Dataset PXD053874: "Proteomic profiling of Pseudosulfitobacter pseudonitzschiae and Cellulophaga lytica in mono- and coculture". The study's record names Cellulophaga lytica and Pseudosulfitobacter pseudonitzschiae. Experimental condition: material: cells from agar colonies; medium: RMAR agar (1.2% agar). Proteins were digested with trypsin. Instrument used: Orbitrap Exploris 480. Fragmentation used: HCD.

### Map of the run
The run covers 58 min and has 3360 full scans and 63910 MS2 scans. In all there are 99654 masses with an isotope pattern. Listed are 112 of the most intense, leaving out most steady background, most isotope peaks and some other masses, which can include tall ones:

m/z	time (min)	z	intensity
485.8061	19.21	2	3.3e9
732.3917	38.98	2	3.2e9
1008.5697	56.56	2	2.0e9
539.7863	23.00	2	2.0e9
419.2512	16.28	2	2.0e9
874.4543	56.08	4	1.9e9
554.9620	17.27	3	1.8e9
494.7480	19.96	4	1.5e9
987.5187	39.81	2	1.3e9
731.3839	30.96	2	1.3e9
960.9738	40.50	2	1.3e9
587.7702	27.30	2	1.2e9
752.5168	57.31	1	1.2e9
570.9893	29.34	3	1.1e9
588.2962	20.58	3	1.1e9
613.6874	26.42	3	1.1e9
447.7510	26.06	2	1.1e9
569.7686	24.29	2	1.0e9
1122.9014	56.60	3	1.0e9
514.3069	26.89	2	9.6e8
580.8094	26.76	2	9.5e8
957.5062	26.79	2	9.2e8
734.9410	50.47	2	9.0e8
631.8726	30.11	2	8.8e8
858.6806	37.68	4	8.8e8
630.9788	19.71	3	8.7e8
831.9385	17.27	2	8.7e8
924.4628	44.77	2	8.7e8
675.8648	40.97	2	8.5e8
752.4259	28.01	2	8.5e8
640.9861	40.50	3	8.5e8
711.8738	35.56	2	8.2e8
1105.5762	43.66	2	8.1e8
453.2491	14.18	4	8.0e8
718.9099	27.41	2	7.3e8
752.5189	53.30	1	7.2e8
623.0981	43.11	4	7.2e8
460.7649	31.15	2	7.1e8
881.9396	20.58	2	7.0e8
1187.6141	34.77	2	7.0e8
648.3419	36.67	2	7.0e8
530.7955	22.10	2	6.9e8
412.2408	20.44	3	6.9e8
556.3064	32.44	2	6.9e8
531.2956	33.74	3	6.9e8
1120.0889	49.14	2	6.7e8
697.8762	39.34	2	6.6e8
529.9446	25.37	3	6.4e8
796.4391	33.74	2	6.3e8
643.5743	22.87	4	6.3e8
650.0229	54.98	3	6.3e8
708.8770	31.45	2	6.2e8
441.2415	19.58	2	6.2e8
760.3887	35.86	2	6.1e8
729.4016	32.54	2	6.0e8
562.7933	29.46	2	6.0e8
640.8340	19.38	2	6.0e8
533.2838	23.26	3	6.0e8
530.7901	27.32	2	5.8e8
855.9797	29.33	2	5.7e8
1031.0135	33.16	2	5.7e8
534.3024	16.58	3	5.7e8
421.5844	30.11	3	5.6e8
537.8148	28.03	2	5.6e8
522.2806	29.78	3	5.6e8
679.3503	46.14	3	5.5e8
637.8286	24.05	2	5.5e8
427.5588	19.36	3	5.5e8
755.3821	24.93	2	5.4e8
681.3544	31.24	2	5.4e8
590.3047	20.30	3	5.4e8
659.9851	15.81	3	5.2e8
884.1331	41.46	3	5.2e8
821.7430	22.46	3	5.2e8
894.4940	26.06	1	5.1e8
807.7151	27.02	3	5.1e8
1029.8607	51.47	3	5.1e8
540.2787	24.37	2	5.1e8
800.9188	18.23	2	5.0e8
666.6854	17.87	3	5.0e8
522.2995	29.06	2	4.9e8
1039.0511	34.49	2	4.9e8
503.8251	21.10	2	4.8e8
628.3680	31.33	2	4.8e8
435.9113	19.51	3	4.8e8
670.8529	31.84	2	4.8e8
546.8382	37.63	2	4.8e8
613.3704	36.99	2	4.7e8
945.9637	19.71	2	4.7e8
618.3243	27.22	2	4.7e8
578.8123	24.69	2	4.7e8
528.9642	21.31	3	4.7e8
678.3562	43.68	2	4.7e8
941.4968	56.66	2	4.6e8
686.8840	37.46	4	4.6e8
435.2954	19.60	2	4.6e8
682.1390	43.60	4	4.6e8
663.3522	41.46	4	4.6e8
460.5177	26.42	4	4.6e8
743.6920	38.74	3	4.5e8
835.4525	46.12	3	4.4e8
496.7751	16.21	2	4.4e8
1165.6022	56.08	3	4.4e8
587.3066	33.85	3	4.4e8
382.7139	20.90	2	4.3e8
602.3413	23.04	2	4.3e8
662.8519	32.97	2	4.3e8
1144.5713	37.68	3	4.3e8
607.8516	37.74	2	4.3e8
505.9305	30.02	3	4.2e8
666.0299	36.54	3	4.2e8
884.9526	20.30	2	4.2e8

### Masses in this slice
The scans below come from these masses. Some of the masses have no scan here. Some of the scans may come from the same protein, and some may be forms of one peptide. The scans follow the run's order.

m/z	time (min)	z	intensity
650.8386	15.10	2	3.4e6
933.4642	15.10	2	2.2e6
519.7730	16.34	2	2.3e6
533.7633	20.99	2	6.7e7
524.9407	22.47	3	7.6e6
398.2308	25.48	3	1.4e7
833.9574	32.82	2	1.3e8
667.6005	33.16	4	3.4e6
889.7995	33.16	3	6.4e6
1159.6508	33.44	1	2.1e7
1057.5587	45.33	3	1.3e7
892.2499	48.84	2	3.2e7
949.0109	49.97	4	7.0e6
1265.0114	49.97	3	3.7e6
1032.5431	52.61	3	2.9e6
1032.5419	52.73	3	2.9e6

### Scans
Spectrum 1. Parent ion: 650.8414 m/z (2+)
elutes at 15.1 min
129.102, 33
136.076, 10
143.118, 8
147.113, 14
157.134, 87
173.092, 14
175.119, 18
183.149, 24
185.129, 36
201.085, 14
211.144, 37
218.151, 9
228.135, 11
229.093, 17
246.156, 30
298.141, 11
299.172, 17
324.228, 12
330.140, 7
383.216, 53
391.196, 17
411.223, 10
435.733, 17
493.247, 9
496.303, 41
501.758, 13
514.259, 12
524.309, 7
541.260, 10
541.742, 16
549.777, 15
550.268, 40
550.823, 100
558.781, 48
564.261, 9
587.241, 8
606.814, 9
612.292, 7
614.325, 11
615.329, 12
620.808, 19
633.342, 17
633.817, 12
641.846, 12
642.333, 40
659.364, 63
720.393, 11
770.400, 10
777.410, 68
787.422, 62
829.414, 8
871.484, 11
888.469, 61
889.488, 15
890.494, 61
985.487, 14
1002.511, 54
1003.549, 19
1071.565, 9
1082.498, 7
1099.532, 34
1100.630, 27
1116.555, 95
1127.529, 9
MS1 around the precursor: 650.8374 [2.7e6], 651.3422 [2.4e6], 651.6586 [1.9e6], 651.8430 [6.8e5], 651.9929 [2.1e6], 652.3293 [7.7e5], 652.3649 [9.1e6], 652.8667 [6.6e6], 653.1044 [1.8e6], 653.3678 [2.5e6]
Best hit: unassigned

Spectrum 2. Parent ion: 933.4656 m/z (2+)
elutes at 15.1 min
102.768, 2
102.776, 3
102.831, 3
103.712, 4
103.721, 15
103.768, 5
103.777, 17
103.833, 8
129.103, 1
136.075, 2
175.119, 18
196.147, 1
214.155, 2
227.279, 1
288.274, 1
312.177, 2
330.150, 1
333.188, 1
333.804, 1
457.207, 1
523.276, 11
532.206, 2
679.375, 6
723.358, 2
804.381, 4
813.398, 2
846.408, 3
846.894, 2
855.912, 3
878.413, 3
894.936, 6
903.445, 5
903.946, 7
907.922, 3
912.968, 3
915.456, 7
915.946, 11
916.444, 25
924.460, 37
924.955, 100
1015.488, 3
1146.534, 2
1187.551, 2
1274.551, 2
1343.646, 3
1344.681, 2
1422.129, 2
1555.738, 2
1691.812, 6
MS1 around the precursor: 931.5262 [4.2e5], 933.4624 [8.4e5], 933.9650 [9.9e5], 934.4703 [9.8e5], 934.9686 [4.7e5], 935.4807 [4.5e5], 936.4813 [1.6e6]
Best hit: no confident match

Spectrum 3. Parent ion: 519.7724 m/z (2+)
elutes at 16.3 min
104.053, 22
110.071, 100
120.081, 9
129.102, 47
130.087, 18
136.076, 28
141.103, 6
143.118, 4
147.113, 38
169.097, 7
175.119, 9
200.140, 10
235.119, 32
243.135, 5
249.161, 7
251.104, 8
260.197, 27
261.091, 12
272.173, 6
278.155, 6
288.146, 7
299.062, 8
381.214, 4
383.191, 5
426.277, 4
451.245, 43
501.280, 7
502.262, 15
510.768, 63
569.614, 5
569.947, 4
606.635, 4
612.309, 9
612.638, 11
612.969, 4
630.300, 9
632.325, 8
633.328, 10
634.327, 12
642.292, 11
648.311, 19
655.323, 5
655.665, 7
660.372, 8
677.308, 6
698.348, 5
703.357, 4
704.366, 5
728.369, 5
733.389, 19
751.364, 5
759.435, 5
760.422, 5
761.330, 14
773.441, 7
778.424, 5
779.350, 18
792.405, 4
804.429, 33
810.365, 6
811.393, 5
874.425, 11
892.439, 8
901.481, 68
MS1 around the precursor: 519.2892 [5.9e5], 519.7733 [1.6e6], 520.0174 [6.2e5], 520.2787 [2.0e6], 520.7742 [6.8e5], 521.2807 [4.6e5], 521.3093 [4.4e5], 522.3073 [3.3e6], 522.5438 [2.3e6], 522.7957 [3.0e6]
Best hit: HPAVDQMLK
Assignment confidence: very likely, 90%
Competing matches: nothing close
Source protein: Luciferase-like monooxygenase (Celly_2105, F0REF1)
Annotated peaks:
104.053, 22 = M immonium
110.071, 100 = H immonium
120.081, 9 = ?
129.102, 47 = y1-H2O+
130.087, 18 = y1-NH3+
136.076, 28 = ?
141.103, 6 = internal-PA-CO
143.118, 4 = ?
147.113, 38 = y1+
169.097, 7 = internal-PA
175.119, 9 = ?
200.140, 10 = ?
235.119, 32 = b2+
243.135, 5 = ?
249.161, 7 = ?
251.104, 8 = ?
260.197, 27 = y2+
261.091, 12 = ?
272.173, 6 = ?
278.155, 6 = ?
288.146, 7 = b3-H2O+
299.062, 8 = ?
381.214, 4 = ?
383.191, 5 = internal-PAVD
426.277, 4 = ?
451.245, 43 = y8++
501.280, 7 = ?
502.262, 15 = ?
510.768, 63 = p-H2O++
569.614, 5 = ?
569.947, 4 = ?
606.635, 4 = ?
612.309, 9 = ?
612.638, 11 = ?
612.969, 4 = ?
630.300, 9 = b6-H2O+
632.325, 8 = ?
633.328, 10 = ?
634.327, 12 = y5+
642.292, 11 = internal-PAVDQM
648.311, 19 = b6+
655.323, 5 = ?
655.665, 7 = ?
660.372, 8 = ?
677.308, 6 = ?
698.348, 5 = ?
703.357, 4 = ?
704.366, 5 = ?
728.369, 5 = ?
733.389, 19 = y6+
751.364, 5 = ?
759.435, 5 = ?
760.422, 5 = ?
761.330, 14 = ?
773.441, 7 = ?
778.424, 5 = ?
779.350, 18 = b7+
792.405, 4 = ?
804.429, 33 = y7+
810.365, 6 = ?
811.393, 5 = ?
874.425, 11 = b8-H2O+
892.439, 8 = b8+
901.481, 68 = y8+

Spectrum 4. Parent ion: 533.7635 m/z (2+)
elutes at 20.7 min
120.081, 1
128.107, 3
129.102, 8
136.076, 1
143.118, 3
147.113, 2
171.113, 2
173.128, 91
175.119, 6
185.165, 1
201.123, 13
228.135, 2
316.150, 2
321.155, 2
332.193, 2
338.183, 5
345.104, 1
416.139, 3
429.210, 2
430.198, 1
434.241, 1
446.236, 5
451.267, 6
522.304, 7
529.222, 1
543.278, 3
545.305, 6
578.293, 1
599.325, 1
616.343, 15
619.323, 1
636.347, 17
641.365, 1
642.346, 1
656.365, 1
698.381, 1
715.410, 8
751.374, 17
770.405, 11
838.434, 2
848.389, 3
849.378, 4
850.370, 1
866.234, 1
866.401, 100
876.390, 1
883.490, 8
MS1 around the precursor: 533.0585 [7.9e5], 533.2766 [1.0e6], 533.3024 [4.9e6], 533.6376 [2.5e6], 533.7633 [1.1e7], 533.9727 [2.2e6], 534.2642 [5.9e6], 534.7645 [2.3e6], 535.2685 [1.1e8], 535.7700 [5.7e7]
Best hit: none found
Some peaks fit a peptide that may have been co-isolated: AGVLKGDEIVAVNGQK [z=3] - y1+ 147.11, b3+ 228.14, y3+ 332.19, y4+ 446.24, y5+ 545.31, y6+ 616.34, b7+ 641.37, y7+ 715.41, b8+ 770.41, b9+ 883.49

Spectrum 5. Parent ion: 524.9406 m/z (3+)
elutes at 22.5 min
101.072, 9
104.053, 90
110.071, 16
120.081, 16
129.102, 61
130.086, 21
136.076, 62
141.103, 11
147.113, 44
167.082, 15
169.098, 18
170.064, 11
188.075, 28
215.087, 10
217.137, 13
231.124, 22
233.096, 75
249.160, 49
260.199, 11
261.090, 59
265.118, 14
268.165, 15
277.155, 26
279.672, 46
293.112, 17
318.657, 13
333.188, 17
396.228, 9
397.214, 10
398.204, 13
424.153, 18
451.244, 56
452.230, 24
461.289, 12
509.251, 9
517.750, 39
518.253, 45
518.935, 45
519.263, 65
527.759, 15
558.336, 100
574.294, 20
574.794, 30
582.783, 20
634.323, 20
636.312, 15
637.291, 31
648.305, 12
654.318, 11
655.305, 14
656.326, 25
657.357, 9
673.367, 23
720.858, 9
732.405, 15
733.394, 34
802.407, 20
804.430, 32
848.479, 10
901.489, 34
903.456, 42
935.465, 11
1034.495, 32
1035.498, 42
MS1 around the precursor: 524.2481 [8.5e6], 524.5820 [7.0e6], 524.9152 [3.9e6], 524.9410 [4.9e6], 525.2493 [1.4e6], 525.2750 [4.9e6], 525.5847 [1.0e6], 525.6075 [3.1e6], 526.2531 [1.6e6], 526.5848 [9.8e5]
Relative to scan 3, the neutral mass is about 534.27 Da heavier. Recurring here: scan 3's y1+, y2+, y5+, y6+, y7+, y8+ and y8++.
Best hit: QMFKHPAVDQMLK
Assignment confidence: near certain, 99%
Competing matches: nothing close
Source protein: Luciferase-like monooxygenase (Celly_2105, F0REF1)
Annotated peaks:
101.072, 9 = a1+
104.053, 90 = M immonium
110.071, 16 = H immonium
120.081, 16 = F immonium
129.102, 61 = y1-H2O+
130.086, 21 = y1-NH3+
136.076, 62 = ?
141.103, 11 = ?
147.113, 44 = y1+
167.082, 15 = ?
169.098, 18 = ?
170.064, 11 = ?
188.075, 28 = ?
215.087, 10 = ?
217.137, 13 = ?
231.124, 22 = ?
233.096, 75 = ?
249.160, 49 = ?
260.199, 11 = y2+
261.090, 59 = ?
265.118, 14 = ?
268.165, 15 = internal-PAV
277.155, 26 = ?
279.672, 46 = ?
293.112, 17 = ?
318.657, 13 = ?
333.188, 17 = ?
396.228, 9 = ?
397.214, 10 = ?
398.204, 13 = ?
424.153, 18 = ?
451.244, 56 = y8++
452.230, 24 = ?
461.289, 12 = ?
509.251, 9 = ?
517.750, 39 = ?
518.253, 45 = ?
518.935, 45 = p-H2O+++
519.263, 65 = p-NH3+++
527.759, 15 = b9++
558.336, 100 = ?
574.294, 20 = ?
574.794, 30 = ?
582.783, 20 = b10-H2O++
634.323, 20 = y5+
636.312, 15 = ?
637.291, 31 = ?
648.305, 12 = b11-H2O++
654.318, 11 = b5-H2O+
655.305, 14 = b5-NH3+
656.326, 25 = ?
657.357, 9 = y11++
673.367, 23 = ?
720.858, 9 = ?
732.405, 15 = ?
733.394, 34 = y6+
802.407, 20 = ?
804.430, 32 = y7+
848.479, 10 = ?
901.489, 34 = y8+
903.456, 42 = ?
935.465, 11 = ?
1034.495, 32 = ?
1035.498, 42 = ?
Another precursor seems to contribute: MEYLMTEDPKASR [z=3] - b2+ 261.09, y3+ 333.19, b3+ 424.15, y5+ 558.34, y6+ 673.37, y7+ 802.41, y8+ 903.46, y9+ 1034.50

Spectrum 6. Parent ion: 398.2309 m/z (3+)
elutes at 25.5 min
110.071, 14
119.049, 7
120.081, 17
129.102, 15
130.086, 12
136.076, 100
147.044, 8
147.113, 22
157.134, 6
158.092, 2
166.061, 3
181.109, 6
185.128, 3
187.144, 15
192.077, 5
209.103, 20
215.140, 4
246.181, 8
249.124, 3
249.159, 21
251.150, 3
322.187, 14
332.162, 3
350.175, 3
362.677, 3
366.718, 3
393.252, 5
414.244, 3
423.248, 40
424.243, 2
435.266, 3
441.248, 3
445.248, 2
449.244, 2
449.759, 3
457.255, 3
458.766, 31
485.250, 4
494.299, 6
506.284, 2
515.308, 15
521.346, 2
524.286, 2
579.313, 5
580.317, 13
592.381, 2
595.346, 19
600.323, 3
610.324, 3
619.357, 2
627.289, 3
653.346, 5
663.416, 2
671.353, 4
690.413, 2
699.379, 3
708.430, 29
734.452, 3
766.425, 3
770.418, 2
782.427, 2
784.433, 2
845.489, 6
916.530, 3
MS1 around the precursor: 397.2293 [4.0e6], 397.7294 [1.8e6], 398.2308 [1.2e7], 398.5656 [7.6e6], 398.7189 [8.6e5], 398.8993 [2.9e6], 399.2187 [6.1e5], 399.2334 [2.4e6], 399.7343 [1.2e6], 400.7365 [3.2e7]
Best hit: YIAHLTTFVK
Assignment confidence: near certain, 99%
Competing matches: nothing close
Source protein: Putative thioredoxin disulfide isomerase (Celly_0392, F0RIA1)
Annotated peaks:
110.071, 14 = H immonium
119.049, 7 = ?
120.081, 17 = F immonium
129.102, 15 = y1-H2O+
130.086, 12 = y1-NH3+
136.076, 100 = Y immonium
147.044, 8 = ?
147.113, 22 = y1+
157.134, 6 = internal-IA-CO
158.092, 2 = ?
166.061, 3 = ?
181.109, 6 = internal-AH-CO
185.128, 3 = internal-IA
187.144, 15 = internal-LT-CO
192.077, 5 = ?
209.103, 20 = internal-AH
215.140, 4 = internal-LT
246.181, 8 = y2+
249.124, 3 = internal-TF
249.159, 21 = a2+
251.150, 3 = internal-HL
322.187, 14 = internal-IAH
332.162, 3 = ?
350.175, 3 = ?
362.677, 3 = ?
366.718, 3 = ?
393.252, 5 = y3+
414.244, 3 = y7-H2O++
423.248, 40 = y7++
424.243, 2 = ?
435.266, 3 = ?
441.248, 3 = ?
445.248, 2 = ?
449.244, 2 = ?
449.759, 3 = y8-H2O++
457.255, 3 = a4+
458.766, 31 = y8++
485.250, 4 = b4+
494.299, 6 = y4+
506.284, 2 = ?
515.308, 15 = y9++
521.346, 2 = ?
524.286, 2 = ?
579.313, 5 = ?
580.317, 13 = ?
592.381, 2 = ?
595.346, 19 = y5+
600.323, 3 = ?
610.324, 3 = ?
619.357, 2 = ?
627.289, 3 = ?
653.346, 5 = ?
663.416, 2 = ?
671.353, 4 = ?
690.413, 2 = y6-H2O+
699.379, 3 = b6+
708.430, 29 = y6+
734.452, 3 = ?
766.425, 3 = ?
770.418, 2 = ?
782.427, 2 = b7-H2O+
784.433, 2 = ?
845.489, 6 = y7+
916.530, 3 = y8+

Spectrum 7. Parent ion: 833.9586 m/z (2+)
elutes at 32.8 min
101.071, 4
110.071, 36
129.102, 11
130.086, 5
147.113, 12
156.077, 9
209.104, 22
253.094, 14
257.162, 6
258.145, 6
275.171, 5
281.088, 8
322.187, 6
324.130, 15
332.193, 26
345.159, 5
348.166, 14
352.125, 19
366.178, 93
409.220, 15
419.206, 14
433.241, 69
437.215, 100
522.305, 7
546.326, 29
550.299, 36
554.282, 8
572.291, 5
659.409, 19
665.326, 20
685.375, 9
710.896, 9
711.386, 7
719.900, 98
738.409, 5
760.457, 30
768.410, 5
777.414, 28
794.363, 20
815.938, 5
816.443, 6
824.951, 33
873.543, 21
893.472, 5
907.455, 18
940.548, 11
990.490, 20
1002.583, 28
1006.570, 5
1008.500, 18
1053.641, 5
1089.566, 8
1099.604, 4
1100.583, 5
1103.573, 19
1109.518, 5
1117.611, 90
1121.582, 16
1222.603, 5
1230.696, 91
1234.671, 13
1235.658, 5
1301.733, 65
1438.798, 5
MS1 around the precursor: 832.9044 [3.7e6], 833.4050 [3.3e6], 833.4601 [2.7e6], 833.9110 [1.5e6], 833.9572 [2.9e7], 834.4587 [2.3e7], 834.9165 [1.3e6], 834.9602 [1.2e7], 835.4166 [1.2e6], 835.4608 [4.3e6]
Best hit: none found

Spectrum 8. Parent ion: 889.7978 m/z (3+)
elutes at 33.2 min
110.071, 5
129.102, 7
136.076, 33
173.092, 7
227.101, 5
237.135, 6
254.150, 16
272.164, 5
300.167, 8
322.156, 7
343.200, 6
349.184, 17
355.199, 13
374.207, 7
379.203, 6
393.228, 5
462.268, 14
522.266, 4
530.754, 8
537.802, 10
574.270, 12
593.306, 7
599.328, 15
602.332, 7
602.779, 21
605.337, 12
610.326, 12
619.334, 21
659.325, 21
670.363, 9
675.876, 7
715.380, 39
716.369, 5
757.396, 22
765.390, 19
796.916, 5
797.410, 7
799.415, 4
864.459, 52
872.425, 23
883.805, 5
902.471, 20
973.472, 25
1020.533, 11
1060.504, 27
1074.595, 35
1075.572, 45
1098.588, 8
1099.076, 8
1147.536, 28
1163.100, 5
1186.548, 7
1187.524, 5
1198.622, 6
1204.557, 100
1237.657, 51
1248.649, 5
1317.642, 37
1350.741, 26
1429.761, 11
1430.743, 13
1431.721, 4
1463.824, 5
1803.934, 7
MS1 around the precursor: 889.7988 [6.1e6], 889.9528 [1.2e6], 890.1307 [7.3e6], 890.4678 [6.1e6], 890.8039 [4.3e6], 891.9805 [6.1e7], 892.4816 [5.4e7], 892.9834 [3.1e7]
Best hit: ATVAEGVHVPLYILGSSTDSAHLSSR
Assignment confidence: near certain, 99%
Competing matches: nothing close
Source protein: Luciferase-like monooxygenase (Celly_2105, F0REF1)
Annotated peaks:
110.071, 5 = H immonium
129.102, 7 = ?
136.076, 33 = Y immonium
173.092, 7 = b2+
227.101, 5 = ?
237.135, 6 = internal-VH
254.150, 16 = b3-H2O+
272.164, 5 = b3+
300.167, 8 = y5++
322.156, 7 = ?
343.200, 6 = b4+
349.184, 17 = y3+
355.199, 13 = ?
374.207, 7 = internal-PLY
379.203, 6 = y7++
393.228, 5 = internal-GVHV
462.268, 14 = y4+
522.266, 4 = ?
530.754, 8 = y10++
537.802, 10 = b11++
574.270, 12 = y11++
593.306, 7 = ?
599.328, 15 = y5+
602.332, 7 = ?
602.779, 21 = y12++
605.337, 12 = ?
610.326, 12 = b7-H2O+
619.334, 21 = b12++
659.325, 21 = y13++
670.363, 9 = y6+
675.876, 7 = b13++
715.380, 39 = ?
716.369, 5 = ?
757.396, 22 = y7+
765.390, 19 = b8+
796.916, 5 = ?
797.410, 7 = ?
799.415, 4 = y23+++
864.459, 52 = b9+
872.425, 23 = y8+
883.805, 5 = p-H2O+++
902.471, 20 = y17++
973.472, 25 = y9+
1020.533, 11 = y19++
1060.504, 27 = y10+
1074.595, 35 = b11+
1075.572, 45 = ?
1098.588, 8 = y21++
1099.076, 8 = ?
1147.536, 28 = y11+
1163.100, 5 = y22++
1186.548, 7 = y12-H2O+
1187.524, 5 = y12-NH3+
1198.622, 6 = y23++
1204.557, 100 = y12+
1237.657, 51 = b12+
1248.649, 5 = ?
1317.642, 37 = y13+
1350.741, 26 = b13+
1429.761, 11 = ?
1430.743, 13 = y14+
1431.721, 4 = ?
1463.824, 5 = b14+
1803.934, 7 = y17+

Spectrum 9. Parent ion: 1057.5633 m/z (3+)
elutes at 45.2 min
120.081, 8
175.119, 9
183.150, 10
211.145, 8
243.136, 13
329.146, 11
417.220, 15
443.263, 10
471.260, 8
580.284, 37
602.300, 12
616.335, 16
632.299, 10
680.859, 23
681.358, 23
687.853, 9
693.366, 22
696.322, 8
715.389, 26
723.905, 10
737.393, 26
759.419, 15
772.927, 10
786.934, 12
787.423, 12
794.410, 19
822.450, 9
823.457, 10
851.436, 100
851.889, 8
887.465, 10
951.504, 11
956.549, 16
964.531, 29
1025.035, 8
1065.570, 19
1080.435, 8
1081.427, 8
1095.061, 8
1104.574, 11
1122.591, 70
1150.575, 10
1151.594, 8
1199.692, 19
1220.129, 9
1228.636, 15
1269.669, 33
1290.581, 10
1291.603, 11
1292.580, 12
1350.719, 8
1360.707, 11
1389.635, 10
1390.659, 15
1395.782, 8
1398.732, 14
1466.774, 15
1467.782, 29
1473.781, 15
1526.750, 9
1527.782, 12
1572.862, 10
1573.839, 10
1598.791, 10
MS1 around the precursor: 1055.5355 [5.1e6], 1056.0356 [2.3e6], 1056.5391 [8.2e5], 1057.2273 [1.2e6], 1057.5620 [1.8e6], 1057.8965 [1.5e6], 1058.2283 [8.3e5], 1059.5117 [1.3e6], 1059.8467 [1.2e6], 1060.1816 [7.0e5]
Best hit: VGSGGIMLPNHSPLIVAEQ[Deamidated]FGTLGTLYQNR
Assignment confidence: toss-up, 55%
Competing matches: VGSGGIMLPNHSPLIVAEQFGTLGTLYQNR via the M+1 peak (long shot, 30%)
Source protein: Luciferase-like monooxygenase (Celly_2105, F0REF1)
Annotated peaks for the first candidate:
120.081, 8 = F immonium
175.119, 9 = y1+
183.150, 10 = internal-LP-CO
211.145, 8 = internal-LP
243.136, 13 = ?
329.146, 11 = ?
417.220, 15 = y3+
443.263, 10 = a6+
471.260, 8 = b6+
580.284, 37 = y4+
602.300, 12 = b7+
616.335, 16 = ?
632.299, 10 = ?
680.859, 23 = b14++
681.358, 23 = b14++ iso1
687.853, 9 = ?
693.366, 22 = y5+
696.322, 8 = ?
715.389, 26 = b8+
723.905, 10 = ?
737.393, 26 = b15++
759.419, 15 = ?
772.927, 10 = ?
786.934, 12 = b16++
787.423, 12 = ?
794.410, 19 = y6+
822.450, 9 = b17++
823.457, 10 = ?
851.436, 100 = y7+
851.889, 8 = ?
887.465, 10 = ?
951.504, 11 = b19++
956.549, 16 = ?
964.531, 29 = y8+
1025.035, 8 = b20++
1065.570, 19 = y9+
1080.435, 8 = ?
1081.427, 8 = ?
1095.061, 8 = b22-H2O++
1104.574, 11 = y10-H2O+
1122.591, 70 = y10+
1150.575, 10 = b12+
1151.594, 8 = b23-H2O++
1199.692, 19 = ?
1220.129, 9 = y22-NH3++
1228.636, 15 = y22++
1269.669, 33 = y11+
1290.581, 10 = ?
1291.603, 11 = ?
1292.580, 12 = ?
1350.719, 8 = y24++
1360.707, 11 = b14+
1389.635, 10 = ?
1390.659, 15 = ?
1395.782, 8 = ?
1398.732, 14 = y25-NH3++
1466.774, 15 = ?
1467.782, 29 = ?
1473.781, 15 = b15+
1526.750, 9 = ?
1527.782, 12 = y29-NH3++
1572.862, 10 = b16+
1573.839, 10 = ?
1598.791, 10 = y14+

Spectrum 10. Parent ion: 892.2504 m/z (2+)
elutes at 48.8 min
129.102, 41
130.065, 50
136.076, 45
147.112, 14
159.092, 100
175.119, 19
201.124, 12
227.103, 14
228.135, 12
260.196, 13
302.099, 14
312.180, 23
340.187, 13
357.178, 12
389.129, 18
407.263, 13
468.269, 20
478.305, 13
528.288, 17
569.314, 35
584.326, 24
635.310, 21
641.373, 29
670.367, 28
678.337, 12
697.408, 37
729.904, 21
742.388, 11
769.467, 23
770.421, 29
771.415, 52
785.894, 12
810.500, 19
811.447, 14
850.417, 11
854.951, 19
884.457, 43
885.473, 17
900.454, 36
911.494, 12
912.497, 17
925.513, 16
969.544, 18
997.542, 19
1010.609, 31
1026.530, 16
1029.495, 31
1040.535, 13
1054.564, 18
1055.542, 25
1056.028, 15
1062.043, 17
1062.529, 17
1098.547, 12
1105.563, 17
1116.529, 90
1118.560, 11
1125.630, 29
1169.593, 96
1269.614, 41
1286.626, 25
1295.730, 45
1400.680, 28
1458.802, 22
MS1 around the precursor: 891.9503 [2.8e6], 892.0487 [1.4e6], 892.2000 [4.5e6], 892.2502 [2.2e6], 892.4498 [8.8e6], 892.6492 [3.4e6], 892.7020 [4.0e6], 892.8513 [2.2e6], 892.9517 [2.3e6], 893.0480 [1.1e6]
Best hit: unknown
Some peaks fit a peptide that may have been co-isolated: GSLNRIENLGDWSADDLSYYGLDGAIKYAFLK [z=4] - y1+ 147.11, y2+ 260.20, y3+ 407.26, y4+ 478.31, b5+ 528.29, b6+ 641.37, b7+ 770.42, b8+ 884.46, b9+ 997.54, y9+ 1010.61, b10+ 1054.56, y10+ 1125.63, b11+ 1169.59, y12+ 1295.73, y13+ 1458.80

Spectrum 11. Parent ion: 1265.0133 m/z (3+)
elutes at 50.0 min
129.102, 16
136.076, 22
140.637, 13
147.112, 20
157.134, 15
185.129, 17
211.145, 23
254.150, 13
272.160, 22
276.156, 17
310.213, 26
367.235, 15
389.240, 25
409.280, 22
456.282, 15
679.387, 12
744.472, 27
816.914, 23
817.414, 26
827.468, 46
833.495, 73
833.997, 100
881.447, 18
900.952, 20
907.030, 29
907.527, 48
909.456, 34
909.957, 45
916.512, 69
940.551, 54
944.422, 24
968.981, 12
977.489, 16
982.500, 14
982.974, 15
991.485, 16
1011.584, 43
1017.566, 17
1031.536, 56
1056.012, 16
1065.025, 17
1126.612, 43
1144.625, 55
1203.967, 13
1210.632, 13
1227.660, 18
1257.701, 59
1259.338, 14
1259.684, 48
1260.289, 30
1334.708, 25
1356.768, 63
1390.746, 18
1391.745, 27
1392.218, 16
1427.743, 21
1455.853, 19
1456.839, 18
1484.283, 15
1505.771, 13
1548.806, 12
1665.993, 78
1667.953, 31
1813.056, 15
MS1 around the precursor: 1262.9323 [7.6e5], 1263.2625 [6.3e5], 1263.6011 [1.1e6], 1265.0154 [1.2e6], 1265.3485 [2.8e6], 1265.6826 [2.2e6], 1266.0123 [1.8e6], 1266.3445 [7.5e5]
Best hit: ALSLANKELADTYNQQGYFPLVVLLDGDKNILEK
Assignment confidence: near certain, 99%
Competing matches: nothing close
Source protein: Putative thioredoxin disulfide isomerase (Celly_0392, F0RIA1)
Annotated peaks:
129.102, 16 = y1-H2O+
136.076, 22 = Y immonium
140.637, 13 = ?
147.112, 20 = y1+
157.134, 15 = a2+
185.129, 17 = b2+
211.145, 23 = internal-PL
254.150, 13 = b3-H2O+
272.160, 22 = b3+
276.156, 17 = y2+
310.213, 26 = internal-PLV
367.235, 15 = b4-H2O+
389.240, 25 = y3+
409.280, 22 = internal-PLVV
456.282, 15 = b5+
679.387, 12 = ?
744.472, 27 = y6+
816.914, 23 = b15++
817.414, 26 = b15++ iso1
827.468, 46 = b8+
833.495, 73 = y15++
833.997, 100 = y15++ iso1
881.447, 18 = ?
900.952, 20 = b17-NH3++
907.030, 29 = y16++
907.527, 48 = y16++ iso1
909.456, 34 = b17++
909.957, 45 = b17++ iso1
916.512, 69 = y8+
940.551, 54 = b9+
944.422, 24 = ?
968.981, 12 = ?
977.489, 16 = ?
982.500, 14 = ?
982.974, 15 = ?
991.485, 16 = ?
1011.584, 43 = b10+
1017.566, 17 = ?
1031.536, 56 = y9+
1056.012, 16 = b19-NH3++
1065.025, 17 = ?
1126.612, 43 = b11+
1144.625, 55 = y10+
1203.967, 13 = ?
1210.632, 13 = b12-NH3+
1227.660, 18 = b12+
1257.701, 59 = y11+
1259.338, 14 = p-NH3+++
1259.684, 48 = p-NH3+++ iso1
1260.289, 30 = ?
1334.708, 25 = ?
1356.768, 63 = y12+
1390.746, 18 = b13+
1391.745, 27 = y24++
1392.218, 16 = ?
1427.743, 21 = ?
1455.853, 19 = y13+
1456.839, 18 = ?
1484.283, 15 = ?
1505.771, 13 = ?
1548.806, 12 = ?
1665.993, 78 = y15+
1667.953, 31 = ?
1813.056, 15 = y16+

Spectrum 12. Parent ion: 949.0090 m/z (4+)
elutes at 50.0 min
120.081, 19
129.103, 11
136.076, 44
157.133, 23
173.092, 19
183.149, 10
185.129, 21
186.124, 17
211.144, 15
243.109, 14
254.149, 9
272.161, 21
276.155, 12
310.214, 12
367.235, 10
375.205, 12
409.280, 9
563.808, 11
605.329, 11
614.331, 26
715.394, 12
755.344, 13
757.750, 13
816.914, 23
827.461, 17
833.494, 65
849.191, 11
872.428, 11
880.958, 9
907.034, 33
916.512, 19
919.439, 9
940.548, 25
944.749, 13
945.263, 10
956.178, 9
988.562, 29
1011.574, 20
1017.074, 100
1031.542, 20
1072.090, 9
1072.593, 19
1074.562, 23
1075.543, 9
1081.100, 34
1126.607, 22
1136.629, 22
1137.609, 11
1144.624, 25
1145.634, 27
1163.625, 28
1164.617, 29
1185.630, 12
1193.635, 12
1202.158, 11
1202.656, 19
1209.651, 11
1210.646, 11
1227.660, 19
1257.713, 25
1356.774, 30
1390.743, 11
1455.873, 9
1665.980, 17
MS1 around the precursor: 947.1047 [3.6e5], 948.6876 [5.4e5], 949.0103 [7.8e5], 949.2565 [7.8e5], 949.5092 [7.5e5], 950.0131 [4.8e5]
Same neutral mass as scan 11, at another charge and at about the same time. The peaks in common include that scan's y8+, y9+, y10+, y11+, y12+, y15+, y15++ and y16++.
Best hit: ALSLANKELADTYNQQGYFPLVVLLDGDKNILEK
Assignment confidence: near certain, 99%
Competing matches: nothing close
Source protein: Putative thioredoxin disulfide isomerase (Celly_0392, F0RIA1)
Annotated peaks:
120.081, 19 = F immonium
129.103, 11 = y1-H2O+
136.076, 44 = Y immonium
157.133, 23 = a2+
173.092, 19 = ?
183.149, 10 = internal-PL-CO
185.129, 21 = b2+
186.124, 17 = ?
211.144, 15 = internal-PL
243.109, 14 = internal-NQ
254.149, 9 = b3-H2O+
272.161, 21 = b3+
276.155, 12 = y2+
310.214, 12 = internal-PLV
367.235, 10 = b4-H2O+
375.205, 12 = ?
409.280, 9 = internal-PLVV
563.808, 11 = b11++
605.329, 11 = b12-H2O++
614.331, 26 = b12++
715.394, 12 = ?
755.344, 13 = ?
757.750, 13 = ?
816.914, 23 = b15++
827.461, 17 = b8+
833.494, 65 = y15++
849.191, 11 = ?
872.428, 11 = b16-NH3++
880.958, 9 = b16++
907.034, 33 = y16++
916.512, 19 = y8+
919.439, 9 = ?
940.548, 25 = b9+
944.749, 13 = p-NH3++++
945.263, 10 = ?
956.178, 9 = ?
988.562, 29 = y17++
1011.574, 20 = b10+
1017.074, 100 = y18++
1031.542, 20 = y9+
1072.090, 9 = y19-H2O++
1072.593, 19 = y19-NH3++
1074.562, 23 = ?
1075.543, 9 = ?
1081.100, 34 = y19++
1126.607, 22 = b11+
1136.629, 22 = y20-NH3++
1137.609, 11 = ?
1144.624, 25 = y10+
1145.634, 27 = y10+ iso1
1163.625, 28 = ?
1164.617, 29 = ?
1185.630, 12 = ?
1193.635, 12 = y21-NH3++
1202.158, 11 = y21++
1202.656, 19 = y21++ iso1
1209.651, 11 = b12-H2O+
1210.646, 11 = b12-NH3+
1227.660, 19 = b12+
1257.713, 25 = y11+
1356.774, 30 = y12+
1390.743, 11 = b13+
1455.873, 9 = ?
1665.980, 17 = y15+

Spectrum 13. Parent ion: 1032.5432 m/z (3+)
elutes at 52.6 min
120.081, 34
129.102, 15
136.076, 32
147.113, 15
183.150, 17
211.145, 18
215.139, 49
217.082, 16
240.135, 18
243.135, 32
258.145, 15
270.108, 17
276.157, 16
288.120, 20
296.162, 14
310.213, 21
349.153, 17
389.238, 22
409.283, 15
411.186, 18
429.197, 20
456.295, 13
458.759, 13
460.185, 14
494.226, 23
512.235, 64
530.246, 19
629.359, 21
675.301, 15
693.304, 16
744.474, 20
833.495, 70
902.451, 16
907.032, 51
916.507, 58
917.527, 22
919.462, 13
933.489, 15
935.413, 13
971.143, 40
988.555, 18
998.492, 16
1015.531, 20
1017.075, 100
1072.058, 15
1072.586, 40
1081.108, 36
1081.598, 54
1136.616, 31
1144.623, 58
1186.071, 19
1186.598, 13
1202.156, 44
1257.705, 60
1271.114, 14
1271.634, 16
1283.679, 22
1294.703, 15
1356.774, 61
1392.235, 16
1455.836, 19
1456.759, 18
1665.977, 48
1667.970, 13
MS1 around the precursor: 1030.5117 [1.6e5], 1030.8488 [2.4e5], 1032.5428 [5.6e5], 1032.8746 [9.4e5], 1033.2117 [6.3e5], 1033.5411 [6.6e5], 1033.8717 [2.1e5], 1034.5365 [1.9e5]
Compared with scan 12, the neutral mass is about 697.40 Da lighter. Recurring here: that scan's y12+, y15+, y15++, y16++, y17++, y18++, y19++ and y21++. Moved by the same mass: scan 12's b11+ to 429.20 (b4+ here).
Best hit: ELADTYNQQGYFPLVVLLDGDKNILEK
Assignment confidence: near certain, 99%
Competing matches: nothing close
Source protein: Putative thioredoxin disulfide isomerase (Celly_0392, F0RIA1)
Annotated peaks:
120.081, 34 = F immonium
129.102, 15 = y1-H2O+
136.076, 32 = Y immonium
147.113, 15 = y1+
183.150, 17 = internal-PL-CO
211.145, 18 = internal-PL
215.139, 49 = a2+
217.082, 16 = internal-DT
240.135, 18 = ?
243.135, 32 = b2+
258.145, 15 = y2-H2O+
270.108, 17 = internal-ADT-H2O
276.157, 16 = y2+
288.120, 20 = internal-ADT
296.162, 14 = b3-H2O+
310.213, 21 = internal-PLV
349.153, 17 = internal-QGY
389.238, 22 = y3+
409.283, 15 = internal-PLVV
411.186, 18 = b4-H2O+
429.197, 20 = b4+
456.295, 13 = ?
458.759, 13 = y8++
460.185, 14 = ?
494.226, 23 = ?
512.235, 64 = b5-H2O+
530.246, 19 = b5+
629.359, 21 = y11++
675.301, 15 = b6-H2O+
693.304, 16 = b6+
744.474, 20 = y6+
833.495, 70 = y15++
902.451, 16 = ?
907.032, 51 = y16++
916.507, 58 = y8+
917.527, 22 = ?
919.462, 13 = ?
933.489, 15 = ?
935.413, 13 = b8+
971.143, 40 = ?
988.555, 18 = y17++
998.492, 16 = ?
1015.531, 20 = ?
1017.075, 100 = y18++
1072.058, 15 = ?
1072.586, 40 = y19-NH3++
1081.108, 36 = y19++
1081.598, 54 = ?
1136.616, 31 = y20-NH3++
1144.623, 58 = y10+
1186.071, 19 = ?
1186.598, 13 = ?
1202.156, 44 = y21++
1257.705, 60 = y11+
1271.114, 14 = ?
1271.634, 16 = ?
1283.679, 22 = y22++
1294.703, 15 = ?
1356.774, 61 = y12+
1392.235, 16 = ?
1455.836, 19 = y13+
1456.759, 18 = ?
1665.977, 48 = y15+
1667.970, 13 = ?

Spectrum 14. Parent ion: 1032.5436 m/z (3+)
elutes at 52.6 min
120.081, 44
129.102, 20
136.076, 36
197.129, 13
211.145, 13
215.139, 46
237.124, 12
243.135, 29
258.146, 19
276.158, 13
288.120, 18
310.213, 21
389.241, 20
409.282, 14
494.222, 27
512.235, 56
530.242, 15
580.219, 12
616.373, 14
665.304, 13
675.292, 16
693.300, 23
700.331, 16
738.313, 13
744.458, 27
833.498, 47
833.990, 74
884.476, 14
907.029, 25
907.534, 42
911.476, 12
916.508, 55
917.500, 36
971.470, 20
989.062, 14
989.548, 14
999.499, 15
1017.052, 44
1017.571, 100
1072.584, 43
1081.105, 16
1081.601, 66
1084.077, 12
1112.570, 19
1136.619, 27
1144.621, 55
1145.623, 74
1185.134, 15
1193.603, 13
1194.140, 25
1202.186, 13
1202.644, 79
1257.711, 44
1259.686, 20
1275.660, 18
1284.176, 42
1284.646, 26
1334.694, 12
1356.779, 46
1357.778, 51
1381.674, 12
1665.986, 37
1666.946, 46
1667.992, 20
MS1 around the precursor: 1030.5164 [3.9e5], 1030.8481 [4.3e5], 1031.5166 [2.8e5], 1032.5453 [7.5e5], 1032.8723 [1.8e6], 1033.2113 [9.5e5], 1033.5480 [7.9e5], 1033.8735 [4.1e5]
The same precursor as scan 13 and at about the same time. Shared peaks include scan 13's y8+, y10+, y11+, y12+, y15+, y15++, y16++ and y19++.
Best hit: ELADTYNQQGYFPLVVLLDGDKNILEK
Assignment confidence: near certain, 99%
Competing matches: nothing close
Source protein: Putative thioredoxin disulfide isomerase (Celly_0392, F0RIA1)
Annotated peaks:
120.081, 44 = F immonium
129.102, 20 = y1-H2O+
136.076, 36 = Y immonium
197.129, 13 = ?
211.145, 13 = internal-PL
215.139, 46 = a2+
237.124, 12 = ?
243.135, 29 = b2+
258.146, 19 = y2-H2O+
276.158, 13 = y2+
288.120, 18 = internal-ADT
310.213, 21 = internal-PLV
389.241, 20 = y3+
409.282, 14 = internal-PLVV
494.222, 27 = ?
512.235, 56 = b5-H2O+
530.242, 15 = b5+
580.219, 12 = ?
616.373, 14 = y5+
665.304, 13 = ?
675.292, 16 = b6-H2O+
693.300, 23 = b6+
700.331, 16 = ?
738.313, 13 = ?
744.458, 27 = y6+
833.498, 47 = y15++
833.990, 74 = ?
884.476, 14 = ?
907.029, 25 = y16++
907.534, 42 = y16++ iso1
911.476, 12 = ?
916.508, 55 = y8+
917.500, 36 = ?
971.470, 20 = ?
989.062, 14 = ?
989.548, 14 = ?
999.499, 15 = ?
1017.052, 44 = y18++
1017.571, 100 = ?
1072.584, 43 = y19-NH3++
1081.105, 16 = y19++
1081.601, 66 = ?
1084.077, 12 = ?
1112.570, 19 = ?
1136.619, 27 = y20-NH3++
1144.621, 55 = y10+
1145.623, 74 = y10+ iso1
1185.134, 15 = ?
1193.603, 13 = ?
1194.140, 25 = ?
1202.186, 13 = ?
1202.644, 79 = ?
1257.711, 44 = y11+
1259.686, 20 = ?
1275.660, 18 = ?
1284.176, 42 = ?
1284.646, 26 = ?
1334.694, 12 = ?
1356.779, 46 = y12+
1357.778, 51 = y12+ iso1
1381.674, 12 = ?
1665.986, 37 = y15+
1666.946, 46 = ?
1667.992, 20 = ?

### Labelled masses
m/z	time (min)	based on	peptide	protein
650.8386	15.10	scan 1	unknown	-
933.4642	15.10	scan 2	unknown	-
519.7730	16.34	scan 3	HPAVDQMLK	Luciferase-like monooxygenase (F0REF1)
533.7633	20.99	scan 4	unknown	-
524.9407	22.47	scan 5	QMFKHPAVDQMLK	Luciferase-like monooxygenase (F0REF1)
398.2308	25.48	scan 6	YIAHLTTFVK	Putative thioredoxin disulfide isomerase (F0RIA1)
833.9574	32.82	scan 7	unknown	-
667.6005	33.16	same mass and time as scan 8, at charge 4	ATVAEGVHVPLYILGSSTDSAHLSSR	Luciferase-like monooxygenase (F0REF1)
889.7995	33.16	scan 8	ATVAEGVHVPLYILGSSTDSAHLSSR	Luciferase-like monooxygenase (F0REF1)
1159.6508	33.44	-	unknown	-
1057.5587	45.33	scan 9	VGSGGIMLPNHSPLIVAEQ[Deamidated]FGTLGTLYQNR (uncertain)	Luciferase-like monooxygenase (F0REF1)
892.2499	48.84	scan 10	unknown	-
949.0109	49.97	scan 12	ALSLANKELADTYNQQGYFPLVVLLDGDKNILEK	Putative thioredoxin disulfide isomerase (F0RIA1)
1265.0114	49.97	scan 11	ALSLANKELADTYNQQGYFPLVVLLDGDKNILEK	Putative thioredoxin disulfide isomerase (F0RIA1)
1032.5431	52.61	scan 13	ELADTYNQQGYFPLVVLLDGDKNILEK	Putative thioredoxin disulfide isomerase (F0RIA1)
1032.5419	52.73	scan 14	ELADTYNQQGYFPLVVLLDGDKNILEK	Putative thioredoxin disulfide isomerase (F0RIA1)

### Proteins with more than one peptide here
- Scans 3, 5, 8 and 9: 4 peptides of Luciferase-like monooxygenase (Celly_2105, F0REF1). These scans cover residues 76-105, 157-182 and 269-281 of its 338 residues.
- Scans 6, 11, 12, 13 and 14: 3 peptides of Putative thioredoxin disulfide isomerase (Celly_0392, F0RIA1). These scans cover residues 91-124 and 135-144 of its 144 residues.